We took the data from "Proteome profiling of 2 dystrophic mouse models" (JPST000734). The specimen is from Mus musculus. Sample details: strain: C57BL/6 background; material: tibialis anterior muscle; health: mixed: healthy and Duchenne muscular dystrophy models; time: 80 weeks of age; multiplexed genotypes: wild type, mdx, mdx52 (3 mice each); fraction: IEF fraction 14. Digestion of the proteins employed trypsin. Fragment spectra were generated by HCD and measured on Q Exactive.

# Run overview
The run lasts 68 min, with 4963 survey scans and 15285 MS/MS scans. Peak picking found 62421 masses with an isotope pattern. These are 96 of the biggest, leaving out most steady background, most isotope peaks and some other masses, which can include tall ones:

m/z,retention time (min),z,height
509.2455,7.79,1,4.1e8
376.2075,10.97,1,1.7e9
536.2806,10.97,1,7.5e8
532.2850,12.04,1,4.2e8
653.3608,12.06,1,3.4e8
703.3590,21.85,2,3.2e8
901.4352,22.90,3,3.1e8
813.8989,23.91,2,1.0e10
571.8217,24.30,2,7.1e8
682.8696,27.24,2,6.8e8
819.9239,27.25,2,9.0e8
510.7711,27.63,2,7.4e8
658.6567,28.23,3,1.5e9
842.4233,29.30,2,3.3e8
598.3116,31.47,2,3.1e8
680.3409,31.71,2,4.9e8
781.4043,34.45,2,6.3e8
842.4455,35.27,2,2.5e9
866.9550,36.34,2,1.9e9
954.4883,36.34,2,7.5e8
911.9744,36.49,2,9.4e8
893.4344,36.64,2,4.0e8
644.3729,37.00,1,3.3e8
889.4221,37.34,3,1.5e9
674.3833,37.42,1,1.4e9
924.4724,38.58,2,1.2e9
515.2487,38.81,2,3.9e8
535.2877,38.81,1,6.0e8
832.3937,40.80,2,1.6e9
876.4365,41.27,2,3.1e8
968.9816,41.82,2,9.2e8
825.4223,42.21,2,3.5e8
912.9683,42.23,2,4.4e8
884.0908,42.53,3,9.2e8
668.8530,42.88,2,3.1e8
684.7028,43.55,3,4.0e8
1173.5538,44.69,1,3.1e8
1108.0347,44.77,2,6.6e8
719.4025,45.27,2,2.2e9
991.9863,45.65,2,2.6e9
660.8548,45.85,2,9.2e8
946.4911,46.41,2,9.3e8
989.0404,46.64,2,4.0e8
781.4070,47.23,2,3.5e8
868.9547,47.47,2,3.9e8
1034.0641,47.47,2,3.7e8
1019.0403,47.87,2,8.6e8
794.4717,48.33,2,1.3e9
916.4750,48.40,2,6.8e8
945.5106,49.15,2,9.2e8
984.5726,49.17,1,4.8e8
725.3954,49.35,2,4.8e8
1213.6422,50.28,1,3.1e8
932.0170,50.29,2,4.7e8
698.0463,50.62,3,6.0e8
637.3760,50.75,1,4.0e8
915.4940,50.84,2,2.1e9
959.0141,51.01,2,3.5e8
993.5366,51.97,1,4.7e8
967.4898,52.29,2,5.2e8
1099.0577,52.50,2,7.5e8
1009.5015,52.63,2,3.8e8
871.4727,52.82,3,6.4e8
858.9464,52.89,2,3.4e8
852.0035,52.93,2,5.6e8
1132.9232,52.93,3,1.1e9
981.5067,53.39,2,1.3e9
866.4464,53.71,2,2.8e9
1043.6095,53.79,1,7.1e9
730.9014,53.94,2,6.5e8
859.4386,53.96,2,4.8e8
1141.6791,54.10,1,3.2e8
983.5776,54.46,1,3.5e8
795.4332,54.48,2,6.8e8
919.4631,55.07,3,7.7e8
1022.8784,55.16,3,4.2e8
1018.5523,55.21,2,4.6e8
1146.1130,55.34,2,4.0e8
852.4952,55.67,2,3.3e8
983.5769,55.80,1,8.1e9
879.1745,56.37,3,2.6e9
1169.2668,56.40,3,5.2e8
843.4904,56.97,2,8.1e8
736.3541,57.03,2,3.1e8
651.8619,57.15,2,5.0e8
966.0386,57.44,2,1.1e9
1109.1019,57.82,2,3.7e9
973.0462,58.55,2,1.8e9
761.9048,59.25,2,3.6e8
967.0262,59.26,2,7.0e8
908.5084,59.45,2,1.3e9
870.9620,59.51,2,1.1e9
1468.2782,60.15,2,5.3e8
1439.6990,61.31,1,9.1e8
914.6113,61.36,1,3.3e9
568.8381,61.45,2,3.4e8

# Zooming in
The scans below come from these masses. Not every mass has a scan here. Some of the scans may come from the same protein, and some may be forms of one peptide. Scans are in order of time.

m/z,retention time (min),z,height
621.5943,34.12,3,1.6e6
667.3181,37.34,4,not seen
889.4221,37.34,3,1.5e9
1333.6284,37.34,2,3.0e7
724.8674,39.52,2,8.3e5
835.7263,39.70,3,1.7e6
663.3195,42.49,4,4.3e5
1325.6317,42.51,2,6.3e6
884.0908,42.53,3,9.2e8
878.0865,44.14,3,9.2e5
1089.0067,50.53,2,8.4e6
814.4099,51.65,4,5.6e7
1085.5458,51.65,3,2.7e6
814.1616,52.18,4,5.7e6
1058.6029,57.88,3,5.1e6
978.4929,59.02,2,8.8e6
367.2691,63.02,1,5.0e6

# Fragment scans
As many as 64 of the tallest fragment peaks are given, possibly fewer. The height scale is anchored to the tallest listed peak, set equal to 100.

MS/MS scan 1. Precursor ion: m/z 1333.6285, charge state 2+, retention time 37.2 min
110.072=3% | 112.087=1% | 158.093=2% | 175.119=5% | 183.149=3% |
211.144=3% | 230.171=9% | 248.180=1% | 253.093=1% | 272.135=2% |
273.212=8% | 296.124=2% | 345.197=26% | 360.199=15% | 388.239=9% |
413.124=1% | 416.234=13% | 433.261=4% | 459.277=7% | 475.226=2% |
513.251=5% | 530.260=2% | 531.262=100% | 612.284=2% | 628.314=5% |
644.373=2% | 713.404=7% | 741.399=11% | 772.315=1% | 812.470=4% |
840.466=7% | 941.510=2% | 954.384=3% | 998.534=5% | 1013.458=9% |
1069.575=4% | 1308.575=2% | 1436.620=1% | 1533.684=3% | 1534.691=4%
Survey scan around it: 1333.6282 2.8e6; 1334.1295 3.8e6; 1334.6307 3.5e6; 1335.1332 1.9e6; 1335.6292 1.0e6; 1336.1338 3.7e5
Ion assignments: {"y1": 175.119, "y3": 360.199, "y4": 475.226, "y5": 612.284, "y6": 772.315, "y8": 1013.458, "b1": 345.197, "b2": 416.234, "b3": 531.262, "b4": 628.314, "b5": 741.399, "b6": 840.466, "b7": 941.510, "b8": 998.534, "b9": 1069.575, "y1-NH3": 158.093, "y2-NH3": 272.135, "y11-CH4SO": 1308.575, "y14-CH4SO": 1533.684, "b3-H2O": 513.251, "a2": 388.239, "a5": 713.404, "a6": 812.470, "internal-PL-CO": 183.149, "internal-PL": 211.144, "internal-HD": 253.093, "internal-C[+57.0215]HD": 413.124, "imm(H)": 110.072, "imm(R-NH3)": 112.087, "cleaved tag": 230.171, "y14-CH4SO iso1": 1534.691}
Peptide: [+229.1629]-DADPLVTGAPGAPM[+15.9949]DLQC[+57.0215]HDANR
Reliability: firm, 99%

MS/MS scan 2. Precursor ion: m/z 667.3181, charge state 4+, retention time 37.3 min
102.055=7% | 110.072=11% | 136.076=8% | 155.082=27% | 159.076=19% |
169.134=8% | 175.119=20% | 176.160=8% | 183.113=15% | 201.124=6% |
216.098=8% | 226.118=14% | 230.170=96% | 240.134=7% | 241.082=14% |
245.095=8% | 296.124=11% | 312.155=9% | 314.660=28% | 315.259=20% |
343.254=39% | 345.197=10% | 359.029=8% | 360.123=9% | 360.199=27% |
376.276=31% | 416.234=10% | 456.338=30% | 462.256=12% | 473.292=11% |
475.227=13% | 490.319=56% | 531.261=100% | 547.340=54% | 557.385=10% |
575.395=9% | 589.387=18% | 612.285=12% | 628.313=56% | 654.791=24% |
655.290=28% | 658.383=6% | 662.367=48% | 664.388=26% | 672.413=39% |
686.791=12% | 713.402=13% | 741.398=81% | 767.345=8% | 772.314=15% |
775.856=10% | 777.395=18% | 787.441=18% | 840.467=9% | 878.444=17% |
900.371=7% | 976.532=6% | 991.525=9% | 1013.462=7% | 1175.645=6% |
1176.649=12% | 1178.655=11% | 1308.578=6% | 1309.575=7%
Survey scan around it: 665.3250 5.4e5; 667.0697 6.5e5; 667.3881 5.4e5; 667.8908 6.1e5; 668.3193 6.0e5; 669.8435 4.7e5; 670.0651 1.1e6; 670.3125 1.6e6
Same neutral mass as scan 1, at another charge and at about the same time. Shared peaks include that scan's b5, b6, y1, y3, y4, y5, y6 and y8.
Ion assignments: {"y1": 175.119, "y3": 360.199, "y4": 475.227, "y5": 612.285, "y6": 772.314, "y7": 900.371, "y8": 1013.462, "y11++": 686.791, "b1": 345.197, "b2": 416.234, "b3": 531.261, "b4": 628.313, "b5": 741.398, "b6": 840.467, "y11-CH4SO": 1308.578, "y11-CH4SO++": 654.791, "a5": 713.402, "internal-GAP": 226.118, "internal-PM[+15.9949]D": 360.123, "imm(H)": 110.072, "cleaved tag": 230.170, "y11-CH4SO++ iso1": 655.290, "y11-CH4SO iso1": 1309.575}
Peptide: [+229.1629]-DADPLVTGAPGAPM[+15.9949]DLQC[+57.0215]HDANR
Reliability: firm, 99%

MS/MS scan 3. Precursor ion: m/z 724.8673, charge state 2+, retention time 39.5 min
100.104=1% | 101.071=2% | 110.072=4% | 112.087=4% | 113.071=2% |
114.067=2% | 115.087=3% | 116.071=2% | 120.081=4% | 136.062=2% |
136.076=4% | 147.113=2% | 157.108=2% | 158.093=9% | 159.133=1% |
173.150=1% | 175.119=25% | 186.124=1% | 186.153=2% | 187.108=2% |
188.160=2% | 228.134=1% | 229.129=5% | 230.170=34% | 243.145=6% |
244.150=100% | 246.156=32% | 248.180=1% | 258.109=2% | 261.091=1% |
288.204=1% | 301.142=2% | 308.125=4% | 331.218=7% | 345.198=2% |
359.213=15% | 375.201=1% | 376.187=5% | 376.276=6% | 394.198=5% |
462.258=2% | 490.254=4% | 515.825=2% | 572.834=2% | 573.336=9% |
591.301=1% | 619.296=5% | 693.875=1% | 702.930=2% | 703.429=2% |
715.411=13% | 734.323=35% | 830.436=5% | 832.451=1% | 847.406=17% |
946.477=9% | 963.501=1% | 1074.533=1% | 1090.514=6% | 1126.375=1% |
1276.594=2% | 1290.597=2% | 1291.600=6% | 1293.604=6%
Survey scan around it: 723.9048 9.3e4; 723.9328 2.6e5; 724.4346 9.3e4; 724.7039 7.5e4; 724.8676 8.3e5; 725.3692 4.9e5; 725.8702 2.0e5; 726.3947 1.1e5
Ion assignments: {"y1": 175.119, "y2": 246.156, "y3": 375.201, "y6": 715.411, "y7": 830.436, "y9": 1090.514, "b1": 359.213, "b2": 490.254, "b3": 619.296, "b4": 734.323, "b5": 847.406, "b6": 946.477, "b7": 1074.533, "y1-H2O": 157.108, "y1-NH3": 158.093, "y2-NH3": 229.129, "a1": 331.218, "a2": 462.258, "a3": 591.301, "internal-VQ": 228.134, "internal-QE": 258.109, "internal-ME": 261.091, "imm(Q)": 101.071, "imm(R-NH3)": 112.087, "cleaved tag": 230.170}
Peptide: [+229.1629]-EMEDIVQEAR
Reliability: firm, 99%

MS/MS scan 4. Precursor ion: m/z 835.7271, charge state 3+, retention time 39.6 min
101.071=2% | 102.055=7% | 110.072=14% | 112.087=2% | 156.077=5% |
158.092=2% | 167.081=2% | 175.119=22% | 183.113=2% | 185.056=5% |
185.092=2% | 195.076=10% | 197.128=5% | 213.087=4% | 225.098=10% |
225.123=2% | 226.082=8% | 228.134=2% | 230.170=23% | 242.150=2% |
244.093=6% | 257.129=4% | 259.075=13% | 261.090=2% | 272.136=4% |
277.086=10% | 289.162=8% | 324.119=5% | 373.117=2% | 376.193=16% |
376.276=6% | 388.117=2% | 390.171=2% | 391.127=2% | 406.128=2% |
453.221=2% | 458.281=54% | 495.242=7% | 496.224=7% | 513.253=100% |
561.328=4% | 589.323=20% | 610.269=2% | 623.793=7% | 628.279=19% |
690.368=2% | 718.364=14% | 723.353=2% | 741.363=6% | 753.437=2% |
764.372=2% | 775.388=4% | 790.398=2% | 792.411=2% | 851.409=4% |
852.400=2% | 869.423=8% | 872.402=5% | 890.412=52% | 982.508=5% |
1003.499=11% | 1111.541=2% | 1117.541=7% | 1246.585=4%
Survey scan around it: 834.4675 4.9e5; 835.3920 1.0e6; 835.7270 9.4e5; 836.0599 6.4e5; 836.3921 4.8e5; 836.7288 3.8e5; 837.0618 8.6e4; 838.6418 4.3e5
Ion assignments: {"y1": 175.119, "y2": 289.162, "y3": 376.193, "y4": 513.253, "y4++": 257.129, "y5": 628.279, "y6": 741.363, "y7": 869.423, "y8": 982.508, "y9": 1111.541, "b1": 458.281, "b2": 589.323, "b3": 718.364, "b4": 775.388, "b5": 890.412, "b6": 1003.499, "b7": 1117.541, "b8": 1246.585, "b8++": 623.793, "y1-NH3": 158.092, "y2-NH3": 272.136, "y4-H2O": 495.242, "y4-NH3": 496.224, "y5-H2O": 610.269, "y6-H2O": 723.353, "y7-H2O": 851.409, "y7-NH3": 852.400, "b5-H2O": 872.402, "a2": 561.328, "a3": 690.368, "internal-HS": 225.098, "internal-NE-H2O": 226.082, "internal-LN": 228.134, "internal-IQ": 242.150, "internal-NE": 244.093, "internal-EM[+15.9949]-H2O": 259.075, "internal-ME": 261.090, "internal-EM[+15.9949]": 277.086, "internal-NEM[+15.9949]-H2O": 373.117, "internal-EM[+15.9949]E-H2O": 388.117, "internal-M[+15.9949]EI": 390.171, "internal-NEM[+15.9949]": 391.127, "internal-EM[+15.9949]E": 406.128, "imm(Q)": 101.071, "imm(E)": 102.055, "imm(H)": 110.072, "imm(R-NH3)": 112.087, "cleaved tag": 230.170}
Peptide: [+229.1629]-K[+100.0160]MEGDLNEM[+15.9949]EIQLN[+0.9840]HSNR with an M+1 precursor
Reliability: good, 90%

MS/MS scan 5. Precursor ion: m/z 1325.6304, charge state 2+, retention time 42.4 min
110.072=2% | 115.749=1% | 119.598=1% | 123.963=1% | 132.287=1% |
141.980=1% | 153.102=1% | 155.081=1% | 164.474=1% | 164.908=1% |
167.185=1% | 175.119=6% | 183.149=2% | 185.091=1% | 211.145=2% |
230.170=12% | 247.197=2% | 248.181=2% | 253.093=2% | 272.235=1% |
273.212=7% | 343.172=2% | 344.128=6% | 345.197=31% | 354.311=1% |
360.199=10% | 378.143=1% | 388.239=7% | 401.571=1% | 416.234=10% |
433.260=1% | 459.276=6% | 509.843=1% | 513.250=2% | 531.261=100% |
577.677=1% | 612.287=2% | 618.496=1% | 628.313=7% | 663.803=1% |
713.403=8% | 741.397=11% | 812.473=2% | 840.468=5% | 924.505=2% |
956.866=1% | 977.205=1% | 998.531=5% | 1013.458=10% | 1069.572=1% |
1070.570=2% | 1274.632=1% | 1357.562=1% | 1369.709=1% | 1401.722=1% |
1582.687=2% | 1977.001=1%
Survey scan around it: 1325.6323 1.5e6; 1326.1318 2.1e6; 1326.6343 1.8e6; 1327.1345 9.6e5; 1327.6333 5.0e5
Against scan 1, this peptide measures about 16.00 Da lighter. The peaks in common include that scan's b5, b6, b8, b9, y1, y3, y5 and y8.
Ion assignments: {"y1": 175.119, "y3": 360.199, "y5": 612.287, "y8": 1013.458, "b1": 345.197, "b2": 416.234, "b3": 531.261, "b4": 628.313, "b5": 741.397, "b6": 840.468, "b8": 998.531, "b9": 1069.572, "y3-NH3": 343.172, "b3-H2O": 513.250, "a2": 388.239, "a5": 713.403, "a6": 812.473, "internal-PG": 155.081, "internal-PL-CO": 183.149, "internal-PL": 211.145, "internal-HD": 253.093, "internal-PMD": 344.128, "imm(H)": 110.072, "cleaved tag": 230.170, "b9 iso1": 1070.570}
Peptide: [+229.1629]-DADPLVTGAPGAPMDLQC[+57.0215]HDANR
Reliability: firm, 99%

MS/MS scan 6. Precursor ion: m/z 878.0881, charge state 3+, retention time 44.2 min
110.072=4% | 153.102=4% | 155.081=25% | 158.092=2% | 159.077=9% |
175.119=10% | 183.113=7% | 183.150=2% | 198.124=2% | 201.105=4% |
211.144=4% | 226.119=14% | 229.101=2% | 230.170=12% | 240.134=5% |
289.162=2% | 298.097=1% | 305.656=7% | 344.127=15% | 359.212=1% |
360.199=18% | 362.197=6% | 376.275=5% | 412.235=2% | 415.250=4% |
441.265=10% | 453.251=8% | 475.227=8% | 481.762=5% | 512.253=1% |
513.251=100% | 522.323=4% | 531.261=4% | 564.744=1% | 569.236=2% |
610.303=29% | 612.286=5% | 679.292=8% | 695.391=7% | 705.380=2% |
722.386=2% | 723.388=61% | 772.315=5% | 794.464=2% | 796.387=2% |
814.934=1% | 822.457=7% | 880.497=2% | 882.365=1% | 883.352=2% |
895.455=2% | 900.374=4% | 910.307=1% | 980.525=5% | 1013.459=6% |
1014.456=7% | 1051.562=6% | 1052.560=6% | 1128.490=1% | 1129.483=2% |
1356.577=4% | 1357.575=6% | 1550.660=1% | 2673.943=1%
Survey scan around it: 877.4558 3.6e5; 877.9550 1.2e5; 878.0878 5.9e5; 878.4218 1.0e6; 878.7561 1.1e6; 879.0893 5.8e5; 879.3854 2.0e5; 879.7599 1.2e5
Ion assignments: {"y1": 175.119, "y2": 289.162, "y3": 360.199, "y4": 475.227, "y5": 612.286, "y6": 772.315, "y7": 900.374, "y8": 1013.459, "y9": 1128.490, "y9++": 564.744, "y11": 1356.577, "b3": 513.251, "b4": 610.303, "b5": 723.388, "b6": 822.457, "b8": 980.525, "b9": 1051.562, "y1-NH3": 158.092, "y7-H2O": 882.365, "y7-NH3": 883.352, "b5-H2O": 705.380, "a5": 695.391, "a6": 794.464, "internal-PG": 155.081, "internal-TG": 159.077, "internal-PL-CO": 183.150, "internal-PM-CO": 201.105, "internal-PL": 211.144, "internal-GAP": 226.119, "internal-PM": 229.101, "internal-C[+57.0215]H": 298.097, "internal-PMD": 344.127, "internal-PGAPMD": 569.236, "imm(H)": 110.072, "cleaved tag": 230.170, "y8 iso1": 1014.456, "b9 iso1": 1052.560, "y11 iso1": 1357.575}
Peptide: [+229.1629]-D[-18.0106]ADPLVTGAPGAPMDLQC[+57.0215]HDANR
Reliability: tentative, 45%
Lower-ranked matches: [+229.1629]-DAD[-18.0106]PLVTGAPGAPMDLQC[+57.0215]HDANR [tentative, 45%]

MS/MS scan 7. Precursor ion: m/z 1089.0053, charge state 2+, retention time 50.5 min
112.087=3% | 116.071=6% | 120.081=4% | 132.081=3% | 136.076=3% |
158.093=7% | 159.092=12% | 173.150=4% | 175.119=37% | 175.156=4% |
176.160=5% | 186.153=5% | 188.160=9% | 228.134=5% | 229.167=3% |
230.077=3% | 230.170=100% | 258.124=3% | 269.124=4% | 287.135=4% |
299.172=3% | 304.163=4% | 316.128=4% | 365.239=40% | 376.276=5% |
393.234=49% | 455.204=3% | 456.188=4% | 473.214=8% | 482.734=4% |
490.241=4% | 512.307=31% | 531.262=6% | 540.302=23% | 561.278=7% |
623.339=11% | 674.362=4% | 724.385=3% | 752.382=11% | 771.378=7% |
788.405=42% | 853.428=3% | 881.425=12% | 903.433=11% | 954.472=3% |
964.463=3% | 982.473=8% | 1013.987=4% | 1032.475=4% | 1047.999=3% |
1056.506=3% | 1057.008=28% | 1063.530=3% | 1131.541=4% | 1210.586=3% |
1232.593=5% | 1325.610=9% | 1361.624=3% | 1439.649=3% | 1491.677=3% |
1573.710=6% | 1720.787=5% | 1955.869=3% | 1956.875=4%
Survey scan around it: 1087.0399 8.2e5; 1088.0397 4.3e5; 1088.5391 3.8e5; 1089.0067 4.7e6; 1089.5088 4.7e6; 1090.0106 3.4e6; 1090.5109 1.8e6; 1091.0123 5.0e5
Ion assignments: {"y1": 175.119, "y2": 304.163, "y3": 490.241, "y4": 561.278, "y5": 674.362, "y6": 788.405, "y7": 903.433, "y8": 1032.475, "y9": 1131.541, "y10": 1232.593, "y11": 1361.624, "b1": 393.234, "b2": 540.302, "y1-NH3": 158.093, "y2-NH3": 287.135, "y3-NH3": 473.214, "y6-NH3": 771.378, "y13-CH4SO": 1573.710, "y14-CH4SO": 1720.787, "b3-CH4SO": 623.339, "b4-CH4SO": 752.382, "b5-CH4SO": 881.425, "b6-CH4SO": 982.473, "b8-CH4SO": 1210.586, "b9-CH4SO": 1325.610, "b10-CH4SO": 1439.649, "a1": 365.239, "a2": 512.307, "precursor-CH4SO++": 1057.008, "internal-NL": 228.134, "internal-DN": 230.077, "internal-AW": 258.124, "internal-NLA": 299.172, "internal-WE": 316.128, "imm(R-NH3)": 112.087, "imm(F)": 120.081, "imm(Y)": 136.076, "imm(W)": 159.092, "cleaved tag": 230.170}
Peptide: [+229.1629]-YFM[+15.9949]EQ[+0.9840]TVEDNLAWER
Reliability: good, 95%

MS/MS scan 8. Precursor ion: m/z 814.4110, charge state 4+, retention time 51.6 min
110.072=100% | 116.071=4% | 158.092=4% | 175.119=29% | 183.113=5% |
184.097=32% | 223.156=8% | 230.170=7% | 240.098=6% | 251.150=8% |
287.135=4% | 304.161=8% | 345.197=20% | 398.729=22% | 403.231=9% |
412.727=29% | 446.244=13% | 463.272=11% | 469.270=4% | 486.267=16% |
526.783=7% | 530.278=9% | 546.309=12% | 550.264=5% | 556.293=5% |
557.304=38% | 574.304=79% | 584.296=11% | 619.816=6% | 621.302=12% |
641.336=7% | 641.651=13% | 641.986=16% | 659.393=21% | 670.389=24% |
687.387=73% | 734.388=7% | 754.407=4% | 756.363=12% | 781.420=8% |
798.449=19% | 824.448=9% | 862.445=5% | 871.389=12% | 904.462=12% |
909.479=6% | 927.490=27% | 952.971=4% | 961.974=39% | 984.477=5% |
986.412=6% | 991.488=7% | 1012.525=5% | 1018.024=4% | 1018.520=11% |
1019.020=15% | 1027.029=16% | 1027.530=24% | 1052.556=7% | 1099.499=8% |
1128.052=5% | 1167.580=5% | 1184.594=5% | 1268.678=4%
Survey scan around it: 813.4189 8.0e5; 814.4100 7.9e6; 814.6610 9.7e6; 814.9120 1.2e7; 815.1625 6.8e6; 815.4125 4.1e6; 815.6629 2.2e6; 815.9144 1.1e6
Ion assignments: {"y1": 175.119, "y2": 304.161, "y3": 403.231, "b1": 345.197, "b2": 446.244, "b3": 574.304, "b4": 687.387, "b5": 824.448, "b5++": 412.727, "b6++": 469.270, "b7": 1052.556, "b7++": 526.783, "b8": 1167.580, "b8++": 584.296, "b9++": 619.816, "b11++": 754.407, "y1-NH3": 158.092, "y2-NH3": 287.135, "b3-H2O": 556.293, "a3": 546.309, "a4": 659.393, "internal-LH-CO": 223.156, "internal-LH": 251.150, "imm(H)": 110.072, "cleaved tag": 230.170}
Peptide: [+229.1629]-DTQLHLDDALRGQ[+0.9840]EDLK[+100.0160]EQLAMVER with an M+1 precursor
Reliability: tentative, 40%
Lower-ranked matches: [+229.1629]-DTQLHLDDALRGQEDLK[+100.0160]EQ[+0.9840]LAMVER with an M+1 precursor [tentative, 40%]; [+229.1629]-DTQLHLDDALRGQEDLK[+100.0160]EQLAMVER with an M+2 precursor [speculative, 10%]

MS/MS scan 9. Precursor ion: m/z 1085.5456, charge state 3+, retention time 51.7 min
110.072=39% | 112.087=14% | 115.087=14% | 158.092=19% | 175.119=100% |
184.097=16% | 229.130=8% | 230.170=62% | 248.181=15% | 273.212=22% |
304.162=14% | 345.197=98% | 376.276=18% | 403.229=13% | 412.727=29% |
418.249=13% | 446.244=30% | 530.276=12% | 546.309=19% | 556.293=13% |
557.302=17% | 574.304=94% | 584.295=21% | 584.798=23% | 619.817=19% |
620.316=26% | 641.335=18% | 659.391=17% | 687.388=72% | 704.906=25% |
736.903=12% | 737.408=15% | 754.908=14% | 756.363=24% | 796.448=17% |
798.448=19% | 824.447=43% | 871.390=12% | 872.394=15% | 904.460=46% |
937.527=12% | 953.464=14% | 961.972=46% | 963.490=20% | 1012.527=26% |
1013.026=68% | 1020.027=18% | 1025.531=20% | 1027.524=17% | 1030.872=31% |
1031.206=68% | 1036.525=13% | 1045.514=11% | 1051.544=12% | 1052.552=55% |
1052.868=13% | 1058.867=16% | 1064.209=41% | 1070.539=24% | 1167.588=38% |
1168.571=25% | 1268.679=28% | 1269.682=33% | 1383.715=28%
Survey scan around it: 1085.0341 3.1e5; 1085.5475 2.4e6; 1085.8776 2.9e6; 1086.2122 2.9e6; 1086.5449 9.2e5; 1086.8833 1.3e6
Ion assignments: {"y1": 175.119, "y2": 304.162, "y3": 403.229, "b1": 345.197, "b2": 446.244, "b3": 574.304, "b4": 687.388, "b5": 824.447, "b5++": 412.727, "b6": 937.527, "b7": 1052.552, "b8": 1167.588, "b8++": 584.295, "b9++": 619.817, "b16++": 1025.531, "y1-NH3": 158.092, "b3-H2O": 556.293, "a2": 418.249, "a3": 546.309, "a4": 659.391, "a5": 796.448, "imm(H)": 110.072, "imm(R-NH3)": 112.087, "cleaved tag": 230.170, "b8++ iso1": 584.798, "b9++ iso1": 620.316}
Peptide: [+229.1629]-DTQLHLDDALRGQEDLK[+100.0160]EQ[+0.9840]LAMVER with an M+1 precursor
Reliability: tentative, 60%
Lower-ranked matches: [+229.1629]-DTQLHLDDALRGQ[+0.9840]EDLK[+100.0160]EQLAMVER with an M+1 precursor [speculative, 15%]; [+229.1629]-DTQLHLDDALRGQEDLK[+100.0160]EQLAMVER with an M+2 precursor [speculative, 15%]

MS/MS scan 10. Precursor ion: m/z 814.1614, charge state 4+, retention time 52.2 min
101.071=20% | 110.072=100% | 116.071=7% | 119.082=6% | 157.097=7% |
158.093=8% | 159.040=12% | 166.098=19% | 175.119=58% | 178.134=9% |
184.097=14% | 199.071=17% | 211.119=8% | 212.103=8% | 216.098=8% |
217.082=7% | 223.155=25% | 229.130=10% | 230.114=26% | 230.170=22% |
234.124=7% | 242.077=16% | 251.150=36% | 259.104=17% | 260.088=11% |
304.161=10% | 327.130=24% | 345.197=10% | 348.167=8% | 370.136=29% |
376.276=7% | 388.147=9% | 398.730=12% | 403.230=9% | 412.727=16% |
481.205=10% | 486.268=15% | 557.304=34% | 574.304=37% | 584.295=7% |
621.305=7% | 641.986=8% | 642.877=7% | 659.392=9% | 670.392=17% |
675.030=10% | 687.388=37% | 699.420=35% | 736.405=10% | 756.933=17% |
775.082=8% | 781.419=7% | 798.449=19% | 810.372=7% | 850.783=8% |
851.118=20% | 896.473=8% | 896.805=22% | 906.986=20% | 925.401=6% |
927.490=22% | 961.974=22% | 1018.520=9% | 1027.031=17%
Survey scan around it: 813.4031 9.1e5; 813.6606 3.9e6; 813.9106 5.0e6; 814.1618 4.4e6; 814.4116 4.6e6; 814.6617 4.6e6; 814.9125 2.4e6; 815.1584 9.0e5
Ion assignments: {"y1": 175.119, "y2": 304.161, "y3": 403.230, "b1": 345.197, "b3": 574.304, "b4": 687.388, "b5++": 412.727, "b8++": 584.295, "y1-NH3": 158.093, "a4": 659.392, "internal-HLDD": 481.205, "imm(Q)": 101.071, "imm(H)": 110.072, "cleaved tag": 230.170}
Peptide: [+229.1629]-DTQLHLDDALRGQ[+0.9840]EDLK[+100.0160]EQLAMVER
Reliability: speculative, 20%
Lower-ranked matches: [+229.1629]-DTQLHLDDALRGQEDLK[+100.0160]EQ[+0.9840]LAMVER [speculative, 15%]

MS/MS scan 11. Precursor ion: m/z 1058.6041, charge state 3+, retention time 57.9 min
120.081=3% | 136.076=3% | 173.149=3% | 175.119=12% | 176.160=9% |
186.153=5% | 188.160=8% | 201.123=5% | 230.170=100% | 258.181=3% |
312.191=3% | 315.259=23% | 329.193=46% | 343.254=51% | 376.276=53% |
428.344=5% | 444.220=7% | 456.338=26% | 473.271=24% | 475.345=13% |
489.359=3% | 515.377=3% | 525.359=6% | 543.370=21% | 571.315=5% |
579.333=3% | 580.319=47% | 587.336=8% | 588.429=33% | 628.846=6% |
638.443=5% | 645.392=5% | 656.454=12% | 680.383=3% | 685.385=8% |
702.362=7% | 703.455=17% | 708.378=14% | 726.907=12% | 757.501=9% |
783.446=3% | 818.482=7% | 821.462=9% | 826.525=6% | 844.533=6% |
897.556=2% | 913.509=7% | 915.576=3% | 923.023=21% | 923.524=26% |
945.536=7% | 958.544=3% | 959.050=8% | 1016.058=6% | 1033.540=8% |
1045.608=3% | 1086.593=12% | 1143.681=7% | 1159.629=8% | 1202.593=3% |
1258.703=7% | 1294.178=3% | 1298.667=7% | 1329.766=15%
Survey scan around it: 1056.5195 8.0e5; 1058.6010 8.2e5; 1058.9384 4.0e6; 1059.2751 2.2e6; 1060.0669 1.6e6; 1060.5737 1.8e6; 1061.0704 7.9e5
Ion assignments: {"y1": 376.276, "y2": 475.345, "y3": 588.429, "y4": 703.455, "y5": 818.482, "y7": 1045.608, "y10": 1329.766, "y13++": 958.544, "y14++": 1016.058, "b1": 343.254, "b2": 456.338, "b3": 543.370, "b4": 656.454, "b5": 757.501, "b6": 844.533, "b7": 915.576, "b9": 1143.681, "b10": 1258.703, "b13++": 923.023, "b3-H2O": 525.359, "b4-H2O": 638.443, "b6-H2O": 826.525, "b7-H2O": 897.556, "a1": 315.259, "a2": 428.344, "a3": 515.377, "internal-IS": 201.123, "internal-DNK[+229.1629]": 587.336, "internal-DDNK[+229.1629]": 702.362, "cleaved tag": 230.170, "b13++ iso1": 923.524}
Peptide: [+229.1629]-LISLTSALDDNK[+229.1629]DGNINIDDLVK[+229.1629]
Reliability: firm, 99%

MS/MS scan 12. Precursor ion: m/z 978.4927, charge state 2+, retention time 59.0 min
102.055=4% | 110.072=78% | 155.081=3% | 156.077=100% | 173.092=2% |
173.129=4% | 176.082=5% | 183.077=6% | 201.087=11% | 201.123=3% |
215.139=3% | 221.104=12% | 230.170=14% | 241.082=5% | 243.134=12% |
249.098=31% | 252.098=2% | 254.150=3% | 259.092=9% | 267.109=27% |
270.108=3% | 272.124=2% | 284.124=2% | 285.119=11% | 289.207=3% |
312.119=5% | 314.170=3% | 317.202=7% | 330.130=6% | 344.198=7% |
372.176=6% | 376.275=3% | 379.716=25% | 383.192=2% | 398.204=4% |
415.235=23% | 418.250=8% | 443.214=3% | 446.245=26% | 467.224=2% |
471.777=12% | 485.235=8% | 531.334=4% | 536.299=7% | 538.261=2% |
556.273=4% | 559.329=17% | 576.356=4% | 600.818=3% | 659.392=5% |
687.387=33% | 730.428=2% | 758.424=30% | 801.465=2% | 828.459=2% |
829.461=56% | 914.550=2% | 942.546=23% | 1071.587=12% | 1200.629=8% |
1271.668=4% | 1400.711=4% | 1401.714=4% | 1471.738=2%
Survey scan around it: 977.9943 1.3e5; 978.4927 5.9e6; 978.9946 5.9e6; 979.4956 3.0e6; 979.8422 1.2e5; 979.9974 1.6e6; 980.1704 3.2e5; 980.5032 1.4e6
Ion assignments: {"y1": 156.077, "y2": 285.119, "y3": 398.204, "y4": 485.235, "y5": 556.273, "b1": 317.202, "b2": 446.245, "b3": 559.329, "b4": 687.387, "b5": 758.424, "b6": 829.461, "b7": 942.546, "b8": 1071.587, "b9": 1200.629, "b10": 1271.668, "b11": 1400.711, "b12": 1471.738, "y2-H2O": 267.109, "y4-H2O": 467.224, "y5-H2O": 538.261, "a1": 289.207, "a2": 418.250, "a3": 531.334, "a4": 659.392, "a5": 730.428, "a6": 801.465, "a7": 914.550, "internal-EA-CO": 173.092, "internal-SL-CO": 173.129, "internal-EA-H2O": 183.077, "internal-EA": 201.087, "internal-SL": 201.123, "internal-EL-CO": 215.139, "internal-EE-H2O": 241.082, "internal-EL": 243.134, "internal-EE": 259.092, "internal-AEA": 272.124, "internal-EEA-H2O": 312.119, "internal-ALE": 314.170, "internal-EEA": 330.130, "internal-LEE": 372.176, "internal-ALEE": 443.214, "imm(E)": 102.055, "imm(H)": 110.072, "cleaved tag": 230.170, "b11 iso1": 1401.714}
Peptide: [+229.1629]-SELQAALEEAEASLEH
Reliability: firm, 99%

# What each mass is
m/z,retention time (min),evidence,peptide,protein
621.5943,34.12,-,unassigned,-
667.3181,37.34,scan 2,[+229.1629]-DADPLVTGAPGAPM[+15.9949]DLQC[+57.0215]HDANR,Myom2
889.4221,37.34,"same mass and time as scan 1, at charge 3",[+229.1629]-DADPLVTGAPGAPM[+15.9949]DLQC[+57.0215]HDANR,Myom2
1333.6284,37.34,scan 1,[+229.1629]-DADPLVTGAPGAPM[+15.9949]DLQC[+57.0215]HDANR,Myom2
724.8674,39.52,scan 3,[+229.1629]-EMEDIVQEAR,Myh1 (or a close relative)
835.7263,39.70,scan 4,[+229.1629]-K[+100.0160]MEGDLNEM[+15.9949]EIQLN[+0.9840]HSNR with an M+1 precursor,Myh1 (or a close relative)
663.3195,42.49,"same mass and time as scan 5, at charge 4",[+229.1629]-DADPLVTGAPGAPMDLQC[+57.0215]HDANR,Myom2
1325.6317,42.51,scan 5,[+229.1629]-DADPLVTGAPGAPMDLQC[+57.0215]HDANR,Myom2
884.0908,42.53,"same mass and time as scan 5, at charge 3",[+229.1629]-DADPLVTGAPGAPMDLQC[+57.0215]HDANR,Myom2
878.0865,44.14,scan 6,[+229.1629]-D[-18.0106]ADPLVTGAPGAPMDLQC[+57.0215]HDANR (site uncertain),Myom2
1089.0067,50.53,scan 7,[+229.1629]-YFM[+15.9949]EQ[+0.9840]TVEDNLAWER,Myom2
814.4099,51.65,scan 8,[+229.1629]-DTQLHLDDALRGQ[+0.9840]EDLK[+100.0160]EQLAMVER with an M+1 precursor (uncertain),Myh1 (or a close relative)
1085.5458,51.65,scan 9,[+229.1629]-DTQLHLDDALRGQEDLK[+100.0160]EQ[+0.9840]LAMVER with an M+1 precursor (uncertain),Myh1 (or a close relative)
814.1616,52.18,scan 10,[+229.1629]-DTQLHLDDALRGQ[+0.9840]EDLK[+100.0160]EQLAMVER (only a guess),"Myh1 (or a close relative), if the peptide is right"
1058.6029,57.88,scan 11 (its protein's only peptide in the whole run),[+229.1629]-LISLTSALDDNK[+229.1629]DGNINIDDLVK[+229.1629],Letm1 (rests on one peptide)
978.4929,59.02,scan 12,[+229.1629]-SELQAALEEAEASLEH,Myh1
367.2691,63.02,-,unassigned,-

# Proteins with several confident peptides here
- Scans 1, 2, 5, 6 and 7: 2 peptides of Myomesin 2 (Myom2, Q14BI5). These scans cover residues 129-143 and 374-396 of its 1463 residues.
- Scans 3, 4, 8, 9 and 12: 4 peptides of Myosin-1 (Myh1, Q5SX40). These scans cover residues 1545-1560, 1624-1641, 1659-1683 and 1747-1756 of its 1942 residues. 3 of the peptides could also come from a close relative. Scan 10 may belong here too.